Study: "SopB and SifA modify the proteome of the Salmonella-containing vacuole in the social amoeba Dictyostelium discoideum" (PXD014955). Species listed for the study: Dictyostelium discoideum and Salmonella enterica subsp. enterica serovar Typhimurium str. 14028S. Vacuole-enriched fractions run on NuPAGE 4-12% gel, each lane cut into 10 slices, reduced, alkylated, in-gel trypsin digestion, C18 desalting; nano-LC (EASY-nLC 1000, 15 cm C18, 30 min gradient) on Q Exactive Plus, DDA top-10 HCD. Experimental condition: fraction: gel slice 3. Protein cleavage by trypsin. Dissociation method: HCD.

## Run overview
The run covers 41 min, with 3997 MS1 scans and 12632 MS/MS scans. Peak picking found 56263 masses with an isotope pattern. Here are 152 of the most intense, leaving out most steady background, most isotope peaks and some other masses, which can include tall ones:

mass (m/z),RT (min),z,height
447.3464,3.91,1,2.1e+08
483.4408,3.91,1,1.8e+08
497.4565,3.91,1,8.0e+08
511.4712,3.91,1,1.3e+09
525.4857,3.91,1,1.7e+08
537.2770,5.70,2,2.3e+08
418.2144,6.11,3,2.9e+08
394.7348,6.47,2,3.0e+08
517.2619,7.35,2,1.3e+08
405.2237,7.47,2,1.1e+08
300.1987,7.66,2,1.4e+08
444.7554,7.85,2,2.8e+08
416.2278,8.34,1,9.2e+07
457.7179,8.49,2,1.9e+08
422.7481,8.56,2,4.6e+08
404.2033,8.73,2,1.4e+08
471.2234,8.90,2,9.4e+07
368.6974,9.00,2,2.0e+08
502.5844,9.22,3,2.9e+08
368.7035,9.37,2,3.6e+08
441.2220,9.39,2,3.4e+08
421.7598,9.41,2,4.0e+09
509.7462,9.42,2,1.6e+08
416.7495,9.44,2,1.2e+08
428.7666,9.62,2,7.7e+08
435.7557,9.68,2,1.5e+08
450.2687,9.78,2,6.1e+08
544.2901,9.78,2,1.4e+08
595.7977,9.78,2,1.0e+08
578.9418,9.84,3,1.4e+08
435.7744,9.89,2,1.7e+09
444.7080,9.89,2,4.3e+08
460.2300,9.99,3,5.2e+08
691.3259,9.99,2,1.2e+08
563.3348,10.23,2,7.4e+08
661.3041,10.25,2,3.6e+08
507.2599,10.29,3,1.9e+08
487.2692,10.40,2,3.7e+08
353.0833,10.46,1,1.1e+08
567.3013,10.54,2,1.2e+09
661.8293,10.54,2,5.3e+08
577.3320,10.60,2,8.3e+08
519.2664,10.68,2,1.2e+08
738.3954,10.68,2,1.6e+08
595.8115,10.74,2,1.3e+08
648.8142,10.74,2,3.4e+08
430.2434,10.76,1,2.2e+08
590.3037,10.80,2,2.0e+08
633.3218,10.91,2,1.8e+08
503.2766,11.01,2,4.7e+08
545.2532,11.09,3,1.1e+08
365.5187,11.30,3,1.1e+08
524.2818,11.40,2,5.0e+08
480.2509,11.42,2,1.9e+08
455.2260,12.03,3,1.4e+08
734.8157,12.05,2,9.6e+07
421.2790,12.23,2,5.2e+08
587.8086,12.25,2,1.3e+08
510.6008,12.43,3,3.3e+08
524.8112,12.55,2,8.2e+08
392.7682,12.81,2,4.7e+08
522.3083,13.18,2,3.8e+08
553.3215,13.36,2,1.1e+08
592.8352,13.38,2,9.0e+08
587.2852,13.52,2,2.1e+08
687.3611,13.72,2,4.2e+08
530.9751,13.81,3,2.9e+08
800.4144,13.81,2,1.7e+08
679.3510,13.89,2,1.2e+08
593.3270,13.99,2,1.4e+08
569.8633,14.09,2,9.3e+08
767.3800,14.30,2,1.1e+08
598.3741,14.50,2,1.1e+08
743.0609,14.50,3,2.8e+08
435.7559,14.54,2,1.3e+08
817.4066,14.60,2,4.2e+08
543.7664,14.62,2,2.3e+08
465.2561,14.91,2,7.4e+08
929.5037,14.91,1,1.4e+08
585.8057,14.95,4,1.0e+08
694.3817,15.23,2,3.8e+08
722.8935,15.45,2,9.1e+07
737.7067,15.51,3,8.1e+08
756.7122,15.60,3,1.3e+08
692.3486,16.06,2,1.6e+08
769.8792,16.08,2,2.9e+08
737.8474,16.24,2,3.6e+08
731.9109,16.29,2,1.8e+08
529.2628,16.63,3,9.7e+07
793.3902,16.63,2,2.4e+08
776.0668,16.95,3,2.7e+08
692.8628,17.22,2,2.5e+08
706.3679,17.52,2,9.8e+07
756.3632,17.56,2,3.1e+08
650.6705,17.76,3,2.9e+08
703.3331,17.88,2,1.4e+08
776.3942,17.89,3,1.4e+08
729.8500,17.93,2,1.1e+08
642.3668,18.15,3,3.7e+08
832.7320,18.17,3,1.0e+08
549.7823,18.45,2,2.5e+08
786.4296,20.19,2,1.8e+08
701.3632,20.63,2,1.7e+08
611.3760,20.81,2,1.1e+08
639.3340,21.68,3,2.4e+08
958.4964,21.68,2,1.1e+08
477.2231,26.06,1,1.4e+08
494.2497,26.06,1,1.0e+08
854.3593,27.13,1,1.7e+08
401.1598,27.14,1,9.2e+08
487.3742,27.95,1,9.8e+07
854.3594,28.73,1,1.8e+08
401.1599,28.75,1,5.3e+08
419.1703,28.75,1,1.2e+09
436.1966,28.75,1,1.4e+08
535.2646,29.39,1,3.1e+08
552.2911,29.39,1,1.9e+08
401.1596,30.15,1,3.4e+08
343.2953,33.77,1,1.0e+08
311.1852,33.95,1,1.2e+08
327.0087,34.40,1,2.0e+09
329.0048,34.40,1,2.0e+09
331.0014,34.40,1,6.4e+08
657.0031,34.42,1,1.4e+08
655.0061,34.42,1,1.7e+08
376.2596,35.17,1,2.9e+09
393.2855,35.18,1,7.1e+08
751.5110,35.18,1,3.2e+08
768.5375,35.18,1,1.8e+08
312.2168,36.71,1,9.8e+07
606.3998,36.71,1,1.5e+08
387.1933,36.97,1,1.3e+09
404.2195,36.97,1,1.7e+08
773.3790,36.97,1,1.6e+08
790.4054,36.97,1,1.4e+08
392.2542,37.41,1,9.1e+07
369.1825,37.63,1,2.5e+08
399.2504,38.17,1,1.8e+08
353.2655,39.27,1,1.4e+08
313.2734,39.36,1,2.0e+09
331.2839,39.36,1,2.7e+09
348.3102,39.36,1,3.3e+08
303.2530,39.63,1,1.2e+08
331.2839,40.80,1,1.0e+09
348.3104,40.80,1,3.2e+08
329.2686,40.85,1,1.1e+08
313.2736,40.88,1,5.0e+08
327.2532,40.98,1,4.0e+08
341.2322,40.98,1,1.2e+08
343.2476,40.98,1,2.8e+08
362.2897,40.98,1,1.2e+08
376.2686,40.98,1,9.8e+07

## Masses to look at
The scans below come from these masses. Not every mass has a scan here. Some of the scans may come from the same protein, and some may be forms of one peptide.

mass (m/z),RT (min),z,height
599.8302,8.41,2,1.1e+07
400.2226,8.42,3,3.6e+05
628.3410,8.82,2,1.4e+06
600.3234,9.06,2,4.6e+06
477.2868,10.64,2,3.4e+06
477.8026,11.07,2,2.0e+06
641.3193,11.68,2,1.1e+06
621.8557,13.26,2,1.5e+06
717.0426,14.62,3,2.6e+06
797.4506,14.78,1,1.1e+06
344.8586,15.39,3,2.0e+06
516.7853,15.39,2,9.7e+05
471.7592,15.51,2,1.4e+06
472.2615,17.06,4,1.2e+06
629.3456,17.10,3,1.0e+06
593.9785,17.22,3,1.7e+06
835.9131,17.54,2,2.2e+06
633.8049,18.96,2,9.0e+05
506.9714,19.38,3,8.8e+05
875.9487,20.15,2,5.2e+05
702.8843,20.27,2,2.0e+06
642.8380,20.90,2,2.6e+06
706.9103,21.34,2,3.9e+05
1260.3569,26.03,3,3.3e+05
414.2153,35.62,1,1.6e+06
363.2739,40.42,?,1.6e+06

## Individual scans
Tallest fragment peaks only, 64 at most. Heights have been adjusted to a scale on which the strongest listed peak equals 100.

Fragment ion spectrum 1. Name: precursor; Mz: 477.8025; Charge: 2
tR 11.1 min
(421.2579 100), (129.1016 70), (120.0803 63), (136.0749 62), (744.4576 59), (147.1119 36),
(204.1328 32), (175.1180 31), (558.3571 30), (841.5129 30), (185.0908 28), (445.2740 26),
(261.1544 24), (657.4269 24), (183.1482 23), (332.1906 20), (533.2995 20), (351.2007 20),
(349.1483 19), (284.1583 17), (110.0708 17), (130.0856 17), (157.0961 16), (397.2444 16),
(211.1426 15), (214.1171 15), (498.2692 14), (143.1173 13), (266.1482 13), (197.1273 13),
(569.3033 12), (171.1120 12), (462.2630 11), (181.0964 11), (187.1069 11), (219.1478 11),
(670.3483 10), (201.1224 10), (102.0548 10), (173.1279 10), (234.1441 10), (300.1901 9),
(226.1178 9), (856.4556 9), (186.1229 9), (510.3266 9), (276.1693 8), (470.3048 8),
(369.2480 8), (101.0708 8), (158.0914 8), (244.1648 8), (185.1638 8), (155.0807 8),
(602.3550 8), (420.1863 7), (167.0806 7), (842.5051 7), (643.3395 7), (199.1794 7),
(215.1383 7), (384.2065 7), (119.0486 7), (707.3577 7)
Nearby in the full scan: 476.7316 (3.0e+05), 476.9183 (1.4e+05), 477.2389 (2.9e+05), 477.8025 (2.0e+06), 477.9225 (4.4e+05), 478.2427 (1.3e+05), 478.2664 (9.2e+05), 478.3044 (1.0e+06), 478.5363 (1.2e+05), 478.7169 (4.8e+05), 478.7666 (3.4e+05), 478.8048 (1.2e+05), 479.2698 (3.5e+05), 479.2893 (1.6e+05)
Fragment matches:
147.11  y1 +K
261.15  y2 +N
332.19  y3 +A
445.27  y4 +I
558.36  y5 +L
657.43  y6 +V
744.46  y7 +S
841.51  y8 +P
421.26  y8²⁺
211.14  b2 +IP
397.24  b4 +SV
510.33  b5 +L
129.10  y1-H2O
130.09  y1-NH3
183.15  a2
369.25  a4
266.15  PSV-H2O internal
284.16  PSV internal
300.19  SVL internal
Best candidate: IPSVLIANK 0.99
Source protein: Sca1 complex protein phr (phr, Q1ZXQ0)

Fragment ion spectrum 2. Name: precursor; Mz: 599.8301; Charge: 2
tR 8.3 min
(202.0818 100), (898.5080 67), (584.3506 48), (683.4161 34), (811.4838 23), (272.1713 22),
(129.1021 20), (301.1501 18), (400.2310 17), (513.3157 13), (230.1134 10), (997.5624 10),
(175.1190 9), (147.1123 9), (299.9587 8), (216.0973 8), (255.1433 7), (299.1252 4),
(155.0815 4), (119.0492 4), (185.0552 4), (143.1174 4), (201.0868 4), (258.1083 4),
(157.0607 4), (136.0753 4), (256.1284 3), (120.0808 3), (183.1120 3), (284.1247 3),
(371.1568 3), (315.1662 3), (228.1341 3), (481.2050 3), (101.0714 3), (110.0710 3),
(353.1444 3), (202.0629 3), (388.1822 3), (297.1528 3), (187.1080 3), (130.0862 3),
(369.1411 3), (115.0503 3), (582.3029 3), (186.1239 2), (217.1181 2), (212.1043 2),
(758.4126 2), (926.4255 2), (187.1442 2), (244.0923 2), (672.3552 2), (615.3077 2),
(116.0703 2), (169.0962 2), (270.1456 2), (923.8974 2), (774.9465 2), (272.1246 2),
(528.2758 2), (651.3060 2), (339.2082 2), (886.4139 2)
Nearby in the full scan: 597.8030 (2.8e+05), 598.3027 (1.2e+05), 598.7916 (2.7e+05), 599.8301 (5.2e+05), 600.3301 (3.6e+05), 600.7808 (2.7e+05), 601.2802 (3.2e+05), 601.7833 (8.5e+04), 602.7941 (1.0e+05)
Fragment matches:
175.12  y1 +R
272.17  y2 +P
400.23  y3 +Q
513.32  y4 +I
584.35  y5 +A
683.42  y6 +V
811.48  y7 +Q
898.51  y8 +S
202.08  b2 +SN
301.15  b3 +V
388.18  b4 +S
615.31  b6 +QV
255.14  y2-NH3
185.06  b2-NH3
284.12  b3-NH3
371.16  b4-NH3
169.10  VS-H2O internal
187.11  VS internal
216.10  SQ internal
228.13  QV internal
297.15  VSQ-H2O internal
315.17  VSQ internal
101.07  Imm-Q
Best candidate: SNVSQVAIQPR 0.99
Source protein: Putative bifunctional amine oxidase DDB_G0291301 (DDB_G0291301, Q54EW2)

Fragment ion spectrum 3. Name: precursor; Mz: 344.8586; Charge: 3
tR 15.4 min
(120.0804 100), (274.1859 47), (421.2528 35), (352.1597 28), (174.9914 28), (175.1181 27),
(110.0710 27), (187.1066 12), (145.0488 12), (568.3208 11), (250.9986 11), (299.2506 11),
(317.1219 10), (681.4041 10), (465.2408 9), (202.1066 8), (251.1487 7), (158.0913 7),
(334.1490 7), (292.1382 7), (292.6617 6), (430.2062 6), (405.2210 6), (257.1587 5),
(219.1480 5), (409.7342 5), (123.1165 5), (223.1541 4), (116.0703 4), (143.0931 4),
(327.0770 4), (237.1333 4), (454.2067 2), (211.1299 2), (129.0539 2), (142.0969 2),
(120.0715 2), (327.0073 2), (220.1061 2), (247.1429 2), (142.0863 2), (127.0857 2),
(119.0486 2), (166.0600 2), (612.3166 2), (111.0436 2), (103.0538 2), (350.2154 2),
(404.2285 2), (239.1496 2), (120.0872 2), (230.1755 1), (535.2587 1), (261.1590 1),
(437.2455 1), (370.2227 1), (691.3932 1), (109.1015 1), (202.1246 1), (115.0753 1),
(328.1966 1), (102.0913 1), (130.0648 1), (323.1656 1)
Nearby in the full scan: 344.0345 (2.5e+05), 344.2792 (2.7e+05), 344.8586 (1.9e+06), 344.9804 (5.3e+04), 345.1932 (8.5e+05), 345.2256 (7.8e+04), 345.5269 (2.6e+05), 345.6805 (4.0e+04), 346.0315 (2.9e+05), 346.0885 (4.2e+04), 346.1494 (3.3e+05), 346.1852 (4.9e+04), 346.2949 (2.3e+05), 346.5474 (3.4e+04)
Fragment matches:
175.12  y1 +R
274.19  y2 +V
421.25  y3 +F
211.13  y3²⁺
568.32  y4 +F
681.40  y5 +L
409.73  y6²⁺ +H
352.16  b3 +DVH
465.24  b4 +L
612.32  b5 +F
158.09  y1-NH3
257.16  y2-NH3
404.23  y3-NH3
334.15  b3-H2O
187.11  a2
437.25  a4
219.15  FV-CO internal
223.15  HL-CO internal
237.13  VH internal
247.14  FV internal
251.15  HL internal
261.16  LF internal
350.22  VHL internal
110.07  Imm-H
120.08  Imm-F
Best candidate: DVHLFFVR 0.99
Source protein: 26S proteasome non-ATPase regulatory subunit 2 (psmD2, Q54BC6)

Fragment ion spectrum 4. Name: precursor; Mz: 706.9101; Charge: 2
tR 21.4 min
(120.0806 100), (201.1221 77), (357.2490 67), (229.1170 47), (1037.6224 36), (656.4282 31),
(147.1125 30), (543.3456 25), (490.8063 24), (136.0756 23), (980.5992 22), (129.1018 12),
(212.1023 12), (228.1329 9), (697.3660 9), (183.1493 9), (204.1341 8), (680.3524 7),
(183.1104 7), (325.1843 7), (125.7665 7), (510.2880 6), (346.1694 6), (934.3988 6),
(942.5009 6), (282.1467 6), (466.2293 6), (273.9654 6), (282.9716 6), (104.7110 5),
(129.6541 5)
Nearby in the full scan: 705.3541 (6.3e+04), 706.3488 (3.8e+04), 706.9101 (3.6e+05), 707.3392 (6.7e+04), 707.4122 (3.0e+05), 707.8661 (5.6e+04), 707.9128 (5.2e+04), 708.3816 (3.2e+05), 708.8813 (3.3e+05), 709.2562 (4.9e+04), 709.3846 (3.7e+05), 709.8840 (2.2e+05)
Fragment matches:
147.11  y1 +K
357.25  y3 +PL
543.35  y5 +SV
656.43  y6 +I
980.60  y9 +PNL
490.81  y9²⁺
1037.62  y10 +G
229.12  b2 +DL
129.10  y1-H2O
201.12  a2
212.10  PN internal
228.13  NL internal
325.18  PNL internal
120.08  Imm-F
Best candidate: DLFGPNLISVPLK 0.99
Source protein: Cation-transporting ATPase (DDB_G0279183, Q54X63)

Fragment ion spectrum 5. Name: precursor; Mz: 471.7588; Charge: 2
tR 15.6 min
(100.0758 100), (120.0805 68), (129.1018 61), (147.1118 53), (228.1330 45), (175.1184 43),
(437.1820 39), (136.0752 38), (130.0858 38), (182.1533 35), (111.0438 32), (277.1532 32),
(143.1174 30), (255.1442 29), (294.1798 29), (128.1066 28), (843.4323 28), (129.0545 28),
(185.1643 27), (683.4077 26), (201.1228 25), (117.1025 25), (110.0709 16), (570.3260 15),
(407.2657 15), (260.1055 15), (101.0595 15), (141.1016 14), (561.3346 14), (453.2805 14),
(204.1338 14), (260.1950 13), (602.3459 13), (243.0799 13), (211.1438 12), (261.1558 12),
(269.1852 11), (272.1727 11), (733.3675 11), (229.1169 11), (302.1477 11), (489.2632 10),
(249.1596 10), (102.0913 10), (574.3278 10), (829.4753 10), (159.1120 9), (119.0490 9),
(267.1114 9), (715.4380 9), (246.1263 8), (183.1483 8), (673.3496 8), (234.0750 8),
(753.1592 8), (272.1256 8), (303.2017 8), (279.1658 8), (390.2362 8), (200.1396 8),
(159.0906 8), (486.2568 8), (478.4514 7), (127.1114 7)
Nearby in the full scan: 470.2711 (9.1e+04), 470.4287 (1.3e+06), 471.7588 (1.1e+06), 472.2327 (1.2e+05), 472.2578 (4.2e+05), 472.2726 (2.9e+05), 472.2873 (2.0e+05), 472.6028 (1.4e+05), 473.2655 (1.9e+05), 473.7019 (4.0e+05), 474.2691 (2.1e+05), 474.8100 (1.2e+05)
Fragment matches:
147.11  y1 +K
294.18  y2 +F
407.27  y3 +L
570.33  y4 +Y
683.41  y5 +L
843.43  y6 +C(cam)
260.11  b2 +VC(cam)
129.10  y1-H2O
130.09  y1-NH3
277.15  y2-NH3
390.24  y3-NH3
437.18  C(cam)LY internal
120.08  Imm-F
136.08  Imm-Y
Best candidate: VC(cam)LYLFK 0.99
Source protein: 26S proteasome non-ATPase regulatory subunit 2 (psmD2, Q54BC6)

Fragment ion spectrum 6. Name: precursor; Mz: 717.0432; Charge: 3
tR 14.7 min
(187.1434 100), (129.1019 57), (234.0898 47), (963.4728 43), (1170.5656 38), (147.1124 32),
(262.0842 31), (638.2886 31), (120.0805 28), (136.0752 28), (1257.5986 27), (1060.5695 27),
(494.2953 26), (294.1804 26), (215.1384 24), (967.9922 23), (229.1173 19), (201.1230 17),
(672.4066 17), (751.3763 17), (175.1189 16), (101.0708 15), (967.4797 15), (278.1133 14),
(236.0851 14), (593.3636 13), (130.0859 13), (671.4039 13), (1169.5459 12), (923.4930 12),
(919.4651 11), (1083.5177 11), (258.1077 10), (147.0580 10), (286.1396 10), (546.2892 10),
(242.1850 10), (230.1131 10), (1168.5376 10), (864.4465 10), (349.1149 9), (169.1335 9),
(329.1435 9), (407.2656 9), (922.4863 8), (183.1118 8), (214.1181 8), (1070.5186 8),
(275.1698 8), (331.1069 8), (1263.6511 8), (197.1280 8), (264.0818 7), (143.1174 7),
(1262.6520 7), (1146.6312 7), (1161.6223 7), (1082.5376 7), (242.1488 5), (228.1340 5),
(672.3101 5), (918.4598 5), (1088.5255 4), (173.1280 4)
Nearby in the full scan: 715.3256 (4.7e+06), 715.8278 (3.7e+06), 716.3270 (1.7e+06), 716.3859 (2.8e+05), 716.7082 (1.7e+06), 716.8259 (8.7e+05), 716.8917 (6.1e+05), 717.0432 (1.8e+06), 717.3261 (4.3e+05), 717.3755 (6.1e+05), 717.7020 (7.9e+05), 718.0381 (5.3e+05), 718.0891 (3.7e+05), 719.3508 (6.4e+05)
Fragment matches:
175.12  y1 +R
638.29  y5
751.38  y6 +L
864.45  y7 +L
1060.57  y9 +PV
1161.62  y10 +T
1262.65  y11 +T
967.48  y17²⁺
215.14  b2 +TI
1088.53  b10
197.13  b2-H2O
1070.52  b10-H2O
1168.54  b11-NH3
187.14  a2
101.07  Imm-Q
120.08  Imm-F
136.08  Imm-Y
1169.55  b11-NH3 M+1
1263.65  y11 M+1
Best candidate: TITGFQTHTTPVLLGYNER via the M+1 peak 0.90
Source protein: 26S proteasome non-ATPase regulatory subunit 2 (psmD2, Q54BC6)

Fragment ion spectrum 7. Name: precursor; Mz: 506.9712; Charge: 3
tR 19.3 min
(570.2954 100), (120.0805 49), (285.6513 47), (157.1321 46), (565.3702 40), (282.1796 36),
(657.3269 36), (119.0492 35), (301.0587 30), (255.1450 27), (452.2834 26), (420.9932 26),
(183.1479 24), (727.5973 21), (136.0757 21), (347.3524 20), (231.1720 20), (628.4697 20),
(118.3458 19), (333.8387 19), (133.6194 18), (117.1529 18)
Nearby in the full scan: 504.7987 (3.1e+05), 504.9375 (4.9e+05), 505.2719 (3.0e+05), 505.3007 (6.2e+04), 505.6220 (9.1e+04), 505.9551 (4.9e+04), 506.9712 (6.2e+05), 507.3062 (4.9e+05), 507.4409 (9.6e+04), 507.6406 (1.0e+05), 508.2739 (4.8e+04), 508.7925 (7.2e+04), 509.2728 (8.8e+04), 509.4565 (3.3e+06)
Fragment matches:
570.30  y5
285.65  y5²⁺
657.33  y6 +S
282.18  b3 +AIP
255.15  y2-NH3
157.13  a2
452.28  PLALG internal
565.37  PLALGL internal
Best candidate: AIPLALGLLSPSNPR 0.60
Source protein: 26S proteasome non-ATPase regulatory subunit 2 (psmD2, Q54BC6), if the peptide is right

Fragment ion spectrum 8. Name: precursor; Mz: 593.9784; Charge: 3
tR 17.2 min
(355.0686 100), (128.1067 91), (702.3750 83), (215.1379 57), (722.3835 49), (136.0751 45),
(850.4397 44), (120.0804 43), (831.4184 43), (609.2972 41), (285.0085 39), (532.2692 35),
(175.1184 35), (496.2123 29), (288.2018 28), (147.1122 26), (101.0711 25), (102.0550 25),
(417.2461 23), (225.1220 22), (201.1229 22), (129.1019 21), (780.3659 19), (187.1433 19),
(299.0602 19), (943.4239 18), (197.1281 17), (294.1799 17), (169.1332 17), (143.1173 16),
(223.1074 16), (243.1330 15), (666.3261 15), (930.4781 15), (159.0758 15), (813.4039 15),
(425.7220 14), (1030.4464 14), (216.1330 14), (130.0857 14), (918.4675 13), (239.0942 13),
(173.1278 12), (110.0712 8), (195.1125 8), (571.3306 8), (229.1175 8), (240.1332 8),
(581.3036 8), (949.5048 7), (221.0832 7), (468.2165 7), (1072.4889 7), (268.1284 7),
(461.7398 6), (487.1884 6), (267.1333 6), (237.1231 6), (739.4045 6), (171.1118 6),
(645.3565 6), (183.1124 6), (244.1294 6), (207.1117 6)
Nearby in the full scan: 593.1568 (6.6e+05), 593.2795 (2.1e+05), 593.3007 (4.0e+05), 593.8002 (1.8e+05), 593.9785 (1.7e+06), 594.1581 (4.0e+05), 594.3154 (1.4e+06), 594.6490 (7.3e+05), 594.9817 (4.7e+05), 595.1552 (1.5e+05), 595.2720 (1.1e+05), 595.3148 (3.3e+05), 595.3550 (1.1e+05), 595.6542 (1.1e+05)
Fragment matches:
175.12  y1 +R
288.20  y2 +L
417.25  y3 +E
532.27  y4 +D
645.36  y5 +L
702.38  y6 +G
831.42  y7 +E
930.48  y8 +V
244.13  b2 +(cam)-SV
496.21  b4 +DH
609.30  b5 +I
722.38  b6 +L
850.44  b7 +Q
425.72  b7²⁺
949.50  b8 +V
813.40  y7-H2O
216.13  a2
468.22  a4
581.30  a5
101.07  Imm-Q
102.06  Imm-E
110.07  Imm-H
Best candidate: (cam)-SVDHILQVEGLDELR 0.40; SVDH(cam)ILQVEGLDELR 0.15; SVD(cam)HILQVEGLDELR 0.10
Source protein: Putative bifunctional amine oxidase DDB_G0291301 (DDB_G0291301, Q54EW2), if the peptide is right

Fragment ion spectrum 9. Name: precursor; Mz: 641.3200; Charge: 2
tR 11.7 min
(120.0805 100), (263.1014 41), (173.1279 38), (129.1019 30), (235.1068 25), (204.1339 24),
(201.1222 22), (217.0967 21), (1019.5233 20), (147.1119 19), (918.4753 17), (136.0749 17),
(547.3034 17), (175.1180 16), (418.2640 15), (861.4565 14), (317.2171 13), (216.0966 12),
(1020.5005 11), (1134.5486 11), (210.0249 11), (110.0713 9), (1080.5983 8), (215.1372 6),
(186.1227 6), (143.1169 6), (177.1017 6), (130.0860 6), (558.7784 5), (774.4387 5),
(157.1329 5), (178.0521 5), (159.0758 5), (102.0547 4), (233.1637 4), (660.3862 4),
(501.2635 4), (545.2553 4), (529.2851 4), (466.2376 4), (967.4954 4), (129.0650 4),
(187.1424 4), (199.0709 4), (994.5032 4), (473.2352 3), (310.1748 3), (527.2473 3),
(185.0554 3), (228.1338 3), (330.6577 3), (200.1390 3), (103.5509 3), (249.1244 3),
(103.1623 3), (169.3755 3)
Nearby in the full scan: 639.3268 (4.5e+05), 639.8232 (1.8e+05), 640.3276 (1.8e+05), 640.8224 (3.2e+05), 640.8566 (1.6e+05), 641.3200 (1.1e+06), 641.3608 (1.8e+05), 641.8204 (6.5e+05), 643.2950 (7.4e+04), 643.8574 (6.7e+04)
Fragment matches:
147.11  y1 +K
204.13  y2 +G
317.22  y3 +L
418.26  y4 +T
547.30  y5 +E
660.39  y6 +L
774.44  y7 +N
861.46  y8 +S
918.48  y9 +G
1019.52  y10 +T
1134.55  y11 +D
263.10  b2 +FD
129.10  y1-H2O
130.09  y1-NH3
186.12  y2-H2O
529.29  y5-H2O
501.26  y10-H2O²⁺
558.78  y11-H2O²⁺
235.11  a2
159.08  TG internal
187.14  TL-CO internal
200.14  NL-CO internal
215.14  TL internal
228.13  NL internal
102.05  Imm-E
120.08  Imm-F
Best candidate: FDTGSNLETLGK 0.99
Source protein: Probable serine/threonine-protein kinase DDB_G0272092 (DDB_G0272092, Q55A55)

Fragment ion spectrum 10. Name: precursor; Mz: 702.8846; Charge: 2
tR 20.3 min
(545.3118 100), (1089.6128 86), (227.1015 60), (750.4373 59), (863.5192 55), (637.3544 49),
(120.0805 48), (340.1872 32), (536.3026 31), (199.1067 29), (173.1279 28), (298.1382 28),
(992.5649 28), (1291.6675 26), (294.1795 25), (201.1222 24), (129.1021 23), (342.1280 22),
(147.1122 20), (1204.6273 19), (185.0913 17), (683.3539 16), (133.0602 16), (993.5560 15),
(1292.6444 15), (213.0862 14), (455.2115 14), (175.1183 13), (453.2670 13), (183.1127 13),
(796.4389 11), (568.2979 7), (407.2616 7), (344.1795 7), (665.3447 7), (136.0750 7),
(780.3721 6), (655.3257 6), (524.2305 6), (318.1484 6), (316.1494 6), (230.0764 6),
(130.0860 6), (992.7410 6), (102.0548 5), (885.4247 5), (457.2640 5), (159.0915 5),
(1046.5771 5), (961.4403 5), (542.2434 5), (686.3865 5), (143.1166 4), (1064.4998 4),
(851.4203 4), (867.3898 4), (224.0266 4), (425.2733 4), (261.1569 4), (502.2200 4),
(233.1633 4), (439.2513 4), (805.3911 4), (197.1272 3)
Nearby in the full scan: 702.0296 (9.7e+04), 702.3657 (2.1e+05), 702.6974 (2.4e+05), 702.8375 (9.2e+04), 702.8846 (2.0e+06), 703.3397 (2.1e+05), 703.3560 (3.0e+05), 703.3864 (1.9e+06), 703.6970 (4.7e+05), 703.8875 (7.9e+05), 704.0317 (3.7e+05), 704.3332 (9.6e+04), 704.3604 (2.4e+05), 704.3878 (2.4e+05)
Fragment matches:
147.11  y1 +K
294.18  y2 +F
407.26  y3 +I
536.30  y4 +E
637.35  y5 +T
750.44  y6 +I
863.52  y7 +L
992.56  y8 +E
1089.61  y9 +P
545.31  y9²⁺
1204.63  y10 +D
1291.67  y11 +S
201.12  b2 +IS
316.15  b3 +D
542.24  b5 +PE
655.33  b6 +L
129.10  y1-H2O
130.09  y1-NH3
183.11  b2-H2O
298.14  b3-H2O
524.23  b5-H2O
173.13  a2
185.09  DP-CO internal
199.11  PE-CO internal
213.09  DP internal
227.10  PE internal
233.16  IF-CO internal
261.16  IF internal
340.19  PEL internal
342.13  DPE internal
344.18  ITE internal
453.27  PELI internal
455.21  DPEL internal
457.26  ELIT internal
683.35  PELITE internal
102.05  Imm-E
120.08  Imm-F
Best candidate: ISDPELITEIFK 0.99
Source protein: 26S proteasome non-ATPase regulatory subunit 2 (psmD2, Q54BC6)

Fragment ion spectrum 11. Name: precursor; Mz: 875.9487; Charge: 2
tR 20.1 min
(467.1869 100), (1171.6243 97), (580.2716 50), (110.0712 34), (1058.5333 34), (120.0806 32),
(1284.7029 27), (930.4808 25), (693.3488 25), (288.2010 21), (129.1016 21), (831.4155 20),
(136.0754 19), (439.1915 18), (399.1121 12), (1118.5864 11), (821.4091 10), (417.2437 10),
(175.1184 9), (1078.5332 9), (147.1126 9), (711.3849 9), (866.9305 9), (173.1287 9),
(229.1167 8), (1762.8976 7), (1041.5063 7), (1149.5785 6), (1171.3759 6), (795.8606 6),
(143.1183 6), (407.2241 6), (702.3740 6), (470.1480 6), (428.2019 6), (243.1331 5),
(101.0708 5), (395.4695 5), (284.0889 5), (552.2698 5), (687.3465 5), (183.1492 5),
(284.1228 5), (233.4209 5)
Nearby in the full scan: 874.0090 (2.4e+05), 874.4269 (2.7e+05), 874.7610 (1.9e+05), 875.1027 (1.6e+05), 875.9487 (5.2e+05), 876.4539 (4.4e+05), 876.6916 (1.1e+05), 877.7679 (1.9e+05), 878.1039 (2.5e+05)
Fragment matches:
175.12  y1 +R
288.20  y2 +L
417.24  y3 +E
702.37  y6 +GLD
831.42  y7 +E
930.48  y8 +V
1058.53  y9 +Q
1171.62  y10 +L
1284.70  y11 +I
711.38  y12²⁺ +H
467.19  b4
580.27  b5 +I
693.35  b6 +L
821.41  b7 +Q
1041.51  y9-NH3
439.19  a4
552.27  a5
866.93  precursor-H2O²⁺
229.12  VE internal
243.13  EL internal
101.07  Imm-Q
110.07  Imm-H
Best candidate: (fo)-SVDHILQVEGLDELR 0.80; S(fo)VDHILQVEGLDELR 0.10
Source protein: Putative bifunctional amine oxidase DDB_G0291301 (DDB_G0291301, Q54EW2)

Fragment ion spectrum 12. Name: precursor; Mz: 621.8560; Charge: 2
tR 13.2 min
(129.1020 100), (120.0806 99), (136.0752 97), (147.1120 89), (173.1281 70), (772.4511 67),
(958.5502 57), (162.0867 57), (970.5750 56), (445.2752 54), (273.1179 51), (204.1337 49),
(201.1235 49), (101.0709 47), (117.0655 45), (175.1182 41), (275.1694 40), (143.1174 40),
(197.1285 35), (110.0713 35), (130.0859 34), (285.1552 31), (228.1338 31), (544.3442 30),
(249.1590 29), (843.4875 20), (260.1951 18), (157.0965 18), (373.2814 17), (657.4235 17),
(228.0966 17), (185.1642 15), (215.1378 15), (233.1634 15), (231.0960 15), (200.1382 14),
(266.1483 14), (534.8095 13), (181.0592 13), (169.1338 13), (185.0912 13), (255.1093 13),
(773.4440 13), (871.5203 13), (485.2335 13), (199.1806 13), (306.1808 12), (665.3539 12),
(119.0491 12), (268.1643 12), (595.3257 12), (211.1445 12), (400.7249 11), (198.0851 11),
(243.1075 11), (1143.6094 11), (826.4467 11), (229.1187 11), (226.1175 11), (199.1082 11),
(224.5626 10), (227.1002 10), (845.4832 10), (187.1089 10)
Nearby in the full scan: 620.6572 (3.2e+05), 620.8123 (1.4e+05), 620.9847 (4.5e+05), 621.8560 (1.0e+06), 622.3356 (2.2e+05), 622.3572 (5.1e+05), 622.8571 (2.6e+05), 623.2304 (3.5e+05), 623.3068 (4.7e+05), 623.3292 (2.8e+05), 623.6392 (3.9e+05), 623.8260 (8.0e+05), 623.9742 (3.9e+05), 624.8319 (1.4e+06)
Fragment matches:
147.11  y1 +K
204.13  y2 +G
275.17  y3 +A
445.28  y5 +GL
544.34  y6 +V
657.42  y7 +I
772.45  y8 +D
871.52  y9 +V
958.55  y10 +S
157.10  b2 +VG
285.16  b3 +Q
130.09  y1-NH3
187.11  y2-NH3
534.81  y11-H2O²⁺
129.10  a2
255.11  GQS-H2O internal
273.12  GQS internal
101.07  Imm-Q
Best candidate: VGQSVDIVGLAGK 0.99
Source protein: 26S proteasome non-ATPase regulatory subunit 2 (psmD2, Q54BC6)

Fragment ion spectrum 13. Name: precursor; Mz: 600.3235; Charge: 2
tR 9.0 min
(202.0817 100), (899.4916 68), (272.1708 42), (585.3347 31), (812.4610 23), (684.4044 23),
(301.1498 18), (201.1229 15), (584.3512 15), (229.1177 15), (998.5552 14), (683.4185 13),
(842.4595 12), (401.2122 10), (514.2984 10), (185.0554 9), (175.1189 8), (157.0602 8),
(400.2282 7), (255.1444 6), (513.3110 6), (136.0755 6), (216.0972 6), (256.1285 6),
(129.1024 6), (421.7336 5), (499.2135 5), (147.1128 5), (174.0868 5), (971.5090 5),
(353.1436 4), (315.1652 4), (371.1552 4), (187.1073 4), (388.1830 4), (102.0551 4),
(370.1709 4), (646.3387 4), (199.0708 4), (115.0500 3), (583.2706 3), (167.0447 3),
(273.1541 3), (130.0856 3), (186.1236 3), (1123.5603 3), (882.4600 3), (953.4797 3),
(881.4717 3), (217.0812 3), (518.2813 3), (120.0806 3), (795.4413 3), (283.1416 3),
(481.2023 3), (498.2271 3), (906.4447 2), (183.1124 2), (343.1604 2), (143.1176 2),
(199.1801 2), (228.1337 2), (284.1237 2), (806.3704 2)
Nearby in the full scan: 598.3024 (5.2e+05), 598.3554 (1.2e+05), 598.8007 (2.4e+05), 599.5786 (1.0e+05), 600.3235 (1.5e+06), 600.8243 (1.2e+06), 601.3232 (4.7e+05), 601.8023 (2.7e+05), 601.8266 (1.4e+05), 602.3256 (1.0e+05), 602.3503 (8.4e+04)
Relative to scan 2, this peptide measures about 0.99 Da heavier. Recurring here: that scan's b2, b3, b4, y1 and y2. Shifted by that mass: that scan's y3 to 401.21, y4 to 514.30, y5 to 585.33, y6 to 684.40, y7 to 812.46.
Fragment matches:
175.12  y1 +R
272.17  y2 +P
401.21  y3 +Q(deam)
514.30  y4 +I
585.33  y5 +A
684.40  y6 +V
812.46  y7 +Q
899.49  y8 +S
998.56  y9 +V
202.08  b2 +SN
301.15  b3 +V
388.18  b4 +S
255.14  y2-NH3
795.44  y7-NH3
882.46  y8-NH3
185.06  b2-NH3
283.14  b3-H2O
284.12  b3-NH3
370.17  b4-H2O
371.16  b4-NH3
498.23  b5-H2O
499.21  b5-NH3
174.09  a2
273.15  a3
187.11  VS internal
216.10  SQ internal
228.13  QV internal
315.17  VSQ internal
Best candidate: SNVSQVAIQ(deam)PR 0.90; SNVSQ(deam)VAIQPR 0.05
Source protein: Putative bifunctional amine oxidase DDB_G0291301 (DDB_G0291301, Q54EW2)

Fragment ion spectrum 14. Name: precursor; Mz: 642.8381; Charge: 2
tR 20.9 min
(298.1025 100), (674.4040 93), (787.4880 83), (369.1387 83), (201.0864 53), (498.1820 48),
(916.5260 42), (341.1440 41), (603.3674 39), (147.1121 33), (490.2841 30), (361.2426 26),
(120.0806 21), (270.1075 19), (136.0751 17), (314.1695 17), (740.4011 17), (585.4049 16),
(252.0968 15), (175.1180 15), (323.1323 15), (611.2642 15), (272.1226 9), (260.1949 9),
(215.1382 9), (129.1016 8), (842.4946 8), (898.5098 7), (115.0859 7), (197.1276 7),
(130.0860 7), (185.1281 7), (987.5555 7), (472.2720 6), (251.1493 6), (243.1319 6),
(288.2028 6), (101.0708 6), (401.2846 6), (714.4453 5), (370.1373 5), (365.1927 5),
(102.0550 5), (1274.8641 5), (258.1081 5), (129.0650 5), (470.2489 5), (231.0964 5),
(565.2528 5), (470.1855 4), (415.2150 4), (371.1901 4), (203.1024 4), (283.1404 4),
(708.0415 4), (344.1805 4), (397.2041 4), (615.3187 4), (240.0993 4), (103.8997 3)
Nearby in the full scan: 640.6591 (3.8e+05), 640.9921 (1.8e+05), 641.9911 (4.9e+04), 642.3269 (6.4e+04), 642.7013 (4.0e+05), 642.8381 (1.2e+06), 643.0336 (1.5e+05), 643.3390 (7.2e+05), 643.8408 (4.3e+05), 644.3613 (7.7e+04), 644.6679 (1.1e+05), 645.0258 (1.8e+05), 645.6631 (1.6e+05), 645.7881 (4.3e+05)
Fragment matches:
147.11  y1 +K
260.19  y2 +L
361.24  y3 +T
490.28  y4 +E
603.37  y5 +L
674.40  y6 +A
787.49  y7 +L
916.53  y8 +E
298.10  b3 +(pyro)-QDA
369.14  b4 +A
498.18  b5 +E
611.26  b6 +L
129.10  y1-H2O
130.09  y1-NH3
472.27  y4-H2O
270.11  a3
341.14  a4
470.19  a5
185.13  LA internal
197.13  TL-H2O internal
201.09  AE internal
203.10  ET-CO internal
215.14  TL internal
231.10  ET internal
243.13  EL internal
258.11  DAA internal
272.12  AAE internal
314.17  AEL internal
344.18  LET internal
415.22  ALET internal
101.07  Imm-Q
102.06  Imm-E
Best candidate: (pyro)-QDAAELALETLK 0.99
Source protein: 26S proteasome non-ATPase regulatory subunit 2 (psmD2, Q54BC6)

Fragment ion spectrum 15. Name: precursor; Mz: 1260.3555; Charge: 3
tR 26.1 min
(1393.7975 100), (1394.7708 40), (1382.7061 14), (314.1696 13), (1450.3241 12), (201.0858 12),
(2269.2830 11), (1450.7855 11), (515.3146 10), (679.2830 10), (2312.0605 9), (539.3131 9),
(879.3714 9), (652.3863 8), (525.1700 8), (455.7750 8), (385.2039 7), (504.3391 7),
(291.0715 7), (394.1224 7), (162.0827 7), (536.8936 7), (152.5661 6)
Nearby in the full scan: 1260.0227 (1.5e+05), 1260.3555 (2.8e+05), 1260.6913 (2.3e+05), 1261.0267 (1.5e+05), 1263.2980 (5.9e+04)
Fragment matches:
515.31  y5
1382.71  y14
1393.80  y27²⁺
1450.32  y28²⁺ +I
201.09  b2 +AE
314.17  b3 +L
385.20  b4 +A
879.37  b8
394.12  DDY internal
539.31  PLTNI internal
Best candidate: AELATDDYIPLTNILEGIVILKPNPNASVTSPLASK via the M+1 peak 0.60
Source protein: 26S proteasome non-ATPase regulatory subunit 2 (psmD2, Q54BC6), if the peptide is right

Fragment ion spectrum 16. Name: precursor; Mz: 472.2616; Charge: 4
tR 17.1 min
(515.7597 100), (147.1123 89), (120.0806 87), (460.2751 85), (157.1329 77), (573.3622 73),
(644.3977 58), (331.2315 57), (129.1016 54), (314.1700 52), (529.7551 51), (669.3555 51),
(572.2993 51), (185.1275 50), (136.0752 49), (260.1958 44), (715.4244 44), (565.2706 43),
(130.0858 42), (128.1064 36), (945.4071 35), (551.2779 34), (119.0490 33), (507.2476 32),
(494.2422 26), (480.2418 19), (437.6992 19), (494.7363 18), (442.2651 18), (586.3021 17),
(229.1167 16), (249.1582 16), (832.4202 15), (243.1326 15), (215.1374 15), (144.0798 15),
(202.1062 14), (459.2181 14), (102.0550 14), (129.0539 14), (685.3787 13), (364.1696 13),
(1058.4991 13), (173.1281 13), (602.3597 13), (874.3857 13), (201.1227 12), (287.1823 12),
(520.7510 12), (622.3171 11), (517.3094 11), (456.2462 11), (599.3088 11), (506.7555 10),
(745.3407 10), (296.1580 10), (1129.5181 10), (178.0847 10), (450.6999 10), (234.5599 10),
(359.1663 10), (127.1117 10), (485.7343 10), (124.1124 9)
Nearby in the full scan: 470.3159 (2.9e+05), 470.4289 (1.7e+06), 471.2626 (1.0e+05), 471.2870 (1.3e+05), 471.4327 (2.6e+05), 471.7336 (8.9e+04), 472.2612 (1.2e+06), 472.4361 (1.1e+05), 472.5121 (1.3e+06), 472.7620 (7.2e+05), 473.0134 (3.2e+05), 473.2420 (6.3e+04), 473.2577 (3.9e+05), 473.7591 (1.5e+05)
Fragment matches:
147.11  y1 +K
260.20  y2 +L
331.23  y3 +A
460.28  y4 +E
573.36  y5 +L
287.18  y5²⁺
644.40  y6 +A
715.42  y7 +A
359.17  b3 +SRD
745.34  b6 +EKE
874.39  b7 +E
437.70  b7²⁺
494.24  b8²⁺ +I
1058.50  b9 +A
529.76  b9²⁺
586.30  b10²⁺ +L
129.10  y1-H2O
130.09  y1-NH3
442.27  y4-H2O
364.17  b6-H2O²⁺
485.73  b8-NH3²⁺
520.75  b9-H2O²⁺
296.16  EIA-H2O internal
314.17  EIA internal
102.06  Imm-E
Best candidate: SRDEKEEIALAALEALK 0.99
Source protein: 26S proteasome non-ATPase regulatory subunit 2 (psmD2, Q54BC6)

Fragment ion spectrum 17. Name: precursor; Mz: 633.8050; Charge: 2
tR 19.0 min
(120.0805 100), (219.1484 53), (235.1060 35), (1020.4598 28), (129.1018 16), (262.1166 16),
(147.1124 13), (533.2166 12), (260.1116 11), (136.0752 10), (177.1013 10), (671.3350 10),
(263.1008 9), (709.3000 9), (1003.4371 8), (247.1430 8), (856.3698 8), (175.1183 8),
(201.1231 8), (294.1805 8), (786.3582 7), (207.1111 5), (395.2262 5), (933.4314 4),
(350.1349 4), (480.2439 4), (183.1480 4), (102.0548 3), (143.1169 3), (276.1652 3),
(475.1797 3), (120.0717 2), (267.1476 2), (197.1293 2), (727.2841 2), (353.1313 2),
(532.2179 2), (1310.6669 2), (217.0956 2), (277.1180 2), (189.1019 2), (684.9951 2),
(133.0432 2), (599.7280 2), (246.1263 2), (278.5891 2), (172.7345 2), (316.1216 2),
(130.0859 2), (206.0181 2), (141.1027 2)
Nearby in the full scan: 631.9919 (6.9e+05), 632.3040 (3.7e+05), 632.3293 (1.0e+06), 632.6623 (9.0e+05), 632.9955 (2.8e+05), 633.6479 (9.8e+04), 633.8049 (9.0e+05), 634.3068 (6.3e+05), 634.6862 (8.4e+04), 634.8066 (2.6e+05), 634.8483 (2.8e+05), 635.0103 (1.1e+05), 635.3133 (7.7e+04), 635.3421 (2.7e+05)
Fragment matches:
147.11  y1 +K
294.18  y2 +F
395.23  y3 +T
671.34  y5 +FE
786.36  y6 +D
933.43  y7 +F
1020.46  y8 +S
247.14  b2 +FV
129.10  y1-H2O
130.09  y1-NH3
1003.44  y8-NH3
219.15  a2
207.11  SF-CO internal
217.10  SF-H2O internal
235.11  SF internal
263.10  FD internal
277.12  FE internal
350.13  SFD internal
102.05  Imm-E
120.08  Imm-F
Best candidate: FVSFDFETFK 0.99
Source protein: Alpha amylase domain-containing protein (gtr2, Q75JH8)

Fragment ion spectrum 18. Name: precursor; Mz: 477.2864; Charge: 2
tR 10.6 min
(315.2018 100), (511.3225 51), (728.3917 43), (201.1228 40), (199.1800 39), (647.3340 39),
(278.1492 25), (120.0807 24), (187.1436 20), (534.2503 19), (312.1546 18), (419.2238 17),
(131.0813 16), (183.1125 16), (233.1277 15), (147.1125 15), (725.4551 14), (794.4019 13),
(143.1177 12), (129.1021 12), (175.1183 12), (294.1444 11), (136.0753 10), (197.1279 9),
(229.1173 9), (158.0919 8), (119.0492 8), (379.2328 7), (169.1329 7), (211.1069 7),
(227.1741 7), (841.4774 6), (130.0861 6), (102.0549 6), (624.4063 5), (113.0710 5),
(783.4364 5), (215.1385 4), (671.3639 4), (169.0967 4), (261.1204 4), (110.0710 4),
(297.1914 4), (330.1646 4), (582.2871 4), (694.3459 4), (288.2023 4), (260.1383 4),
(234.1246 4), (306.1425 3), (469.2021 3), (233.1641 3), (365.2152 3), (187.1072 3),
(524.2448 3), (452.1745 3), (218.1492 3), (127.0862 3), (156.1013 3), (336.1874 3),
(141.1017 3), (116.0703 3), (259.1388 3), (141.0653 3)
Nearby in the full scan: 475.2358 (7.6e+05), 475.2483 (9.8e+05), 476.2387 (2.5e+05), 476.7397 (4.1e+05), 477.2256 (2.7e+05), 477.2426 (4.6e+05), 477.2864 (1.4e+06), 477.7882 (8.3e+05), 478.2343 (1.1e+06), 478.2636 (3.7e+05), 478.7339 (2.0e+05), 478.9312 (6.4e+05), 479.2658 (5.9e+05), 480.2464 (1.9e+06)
Fragment matches:
147.11  y1 +K
218.15  y2 +A
315.20  y3 +P
511.32  y5 +PV
624.41  y6 +I
725.46  y7 +T
229.12  b2 +EV
330.16  b3 +T
129.10  y1-H2O
130.09  y1-NH3
297.19  y3-H2O
211.11  b2-H2O
312.15  b3-H2O
102.05  a1
201.12  a2
365.22  PVPA internal
Best candidate: EVTIPVPAK 0.99
Source protein: 26S proteasome non-ATPase regulatory subunit 2 (psmD2, Q54BC6)

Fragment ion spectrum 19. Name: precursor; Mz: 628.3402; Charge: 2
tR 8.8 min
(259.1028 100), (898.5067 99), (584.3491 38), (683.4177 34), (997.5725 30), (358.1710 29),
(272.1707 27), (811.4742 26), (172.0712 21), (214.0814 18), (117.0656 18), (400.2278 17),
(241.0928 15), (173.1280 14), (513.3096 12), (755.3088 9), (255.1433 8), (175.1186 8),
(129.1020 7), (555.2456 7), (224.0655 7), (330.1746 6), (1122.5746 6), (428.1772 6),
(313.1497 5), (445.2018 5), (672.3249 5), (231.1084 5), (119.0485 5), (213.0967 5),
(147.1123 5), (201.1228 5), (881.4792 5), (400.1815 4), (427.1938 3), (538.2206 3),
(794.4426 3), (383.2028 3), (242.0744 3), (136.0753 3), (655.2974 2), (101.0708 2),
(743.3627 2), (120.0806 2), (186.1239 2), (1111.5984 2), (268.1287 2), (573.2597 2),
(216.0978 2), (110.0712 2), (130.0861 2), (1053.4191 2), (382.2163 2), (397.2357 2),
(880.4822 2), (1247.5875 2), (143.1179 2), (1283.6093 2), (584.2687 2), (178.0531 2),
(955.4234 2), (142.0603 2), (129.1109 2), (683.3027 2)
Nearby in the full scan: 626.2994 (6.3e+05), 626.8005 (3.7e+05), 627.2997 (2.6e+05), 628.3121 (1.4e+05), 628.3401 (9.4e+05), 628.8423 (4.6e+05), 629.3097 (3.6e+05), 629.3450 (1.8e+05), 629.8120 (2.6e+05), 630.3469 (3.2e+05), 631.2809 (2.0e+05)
Compared with scan 2, this peptide measures about 57.02 Da heavier. The peaks in common include scan 2's y1, y2, y3, y4, y5, y6, y7 and y8. Shifted by that mass: scan 2's b2 to 259.10, b3 to 358.17, b4 to 445.20, b6 to 672.32.
Fragment matches:
175.12  y1 +R
272.17  y2 +P
400.23  y3 +Q
513.31  y4 +I
584.35  y5 +A
683.42  y6 +V
811.47  y7 +Q
898.51  y8 +S
997.57  y9 +V
259.10  b2 +(cam)-SN
358.17  b3 +V
445.20  b4 +S
573.26  b5 +Q
672.32  b6 +V
743.36  b7 +A
255.14  y2-NH3
382.22  y3-H2O
383.20  y3-NH3
794.44  y7-NH3
881.48  y8-NH3
241.09  b2-H2O
242.07  b2-NH3
427.19  b4-H2O
428.18  b4-NH3
555.25  b5-H2O
655.30  b6-NH3
117.07  a1
231.11  a2
330.17  a3
216.10  SQ internal
101.07  Imm-Q
Best candidate: (cam)-SNVSQVAIQPR 0.75
Source protein: Putative bifunctional amine oxidase DDB_G0291301 (DDB_G0291301, Q54EW2), if the peptide is right

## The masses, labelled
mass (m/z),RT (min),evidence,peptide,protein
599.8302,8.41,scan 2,SNVSQVAIQPR,DDB_G0291301
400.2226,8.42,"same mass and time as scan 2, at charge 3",SNVSQVAIQPR,DDB_G0291301
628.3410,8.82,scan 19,(cam)-SNVSQVAIQPR (uncertain),"DDB_G0291301, if the peptide is right"
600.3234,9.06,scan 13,SNVSQVAIQ(deam)PR (site uncertain),DDB_G0291301
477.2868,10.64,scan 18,EVTIPVPAK,psmD2
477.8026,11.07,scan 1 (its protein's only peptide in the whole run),IPSVLIANK,phr (rests on one peptide)
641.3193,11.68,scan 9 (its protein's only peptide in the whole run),FDTGSNLETLGK,DDB_G0272092 (rests on one peptide)
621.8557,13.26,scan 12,VGQSVDIVGLAGK,psmD2
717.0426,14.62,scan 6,TITGFQTHTTPVLLGYNER via the M+1 peak,psmD2
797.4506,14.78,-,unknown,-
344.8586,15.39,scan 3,DVHLFFVR,psmD2
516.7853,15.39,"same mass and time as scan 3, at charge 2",DVHLFFVR,psmD2
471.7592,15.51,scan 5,VC(cam)LYLFK,psmD2
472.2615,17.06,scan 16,SRDEKEEIALAALEALK,psmD2
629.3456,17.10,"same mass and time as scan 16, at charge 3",SRDEKEEIALAALEALK,psmD2
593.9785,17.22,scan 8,(cam)-SVDHILQVEGLDELR (only a guess),"DDB_G0291301, if the peptide is right"
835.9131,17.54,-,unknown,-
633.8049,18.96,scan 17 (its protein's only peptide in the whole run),FVSFDFETFK,gtr2 (rests on one peptide)
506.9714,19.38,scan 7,AIPLALGLLSPSNPR (uncertain),"psmD2, if the peptide is right"
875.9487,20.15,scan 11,(fo)-SVDHILQVEGLDELR (site uncertain),DDB_G0291301
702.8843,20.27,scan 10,ISDPELITEIFK,psmD2
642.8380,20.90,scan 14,(pyro)-QDAAELALETLK,psmD2
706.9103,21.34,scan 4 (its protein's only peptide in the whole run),DLFGPNLISVPLK,Cation-transporting ATPase (Q54X63) (rests on one peptide)
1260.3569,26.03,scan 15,AELATDDYIPLTNILEGIVILKPNPNASVTSPLASK via the M+1 peak (uncertain),"psmD2, if the peptide is right"
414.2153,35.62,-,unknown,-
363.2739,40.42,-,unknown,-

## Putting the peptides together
- Scans 2, 11 and 13: 2 peptides of Putative bifunctional amine oxidase DDB_G0291301 (DDB_G0291301, Q54EW2). These scans cover residues 997-1011 and 1050-1060 of its 1080 residues. Scans 8 and 19 may belong here too.
- Scans 3, 5, 6, 10, 12, 14, 16 and 18: 8 peptides of 26S proteasome non-ATPase regulatory subunit 2 (psmD2, Q54BC6). These scans cover residues 5-13, 73-89, 239-245, 282-293, 572-583, 732-739, 822-834 and 837-855 of its 893 residues. Scans 7 and 15 may belong here too.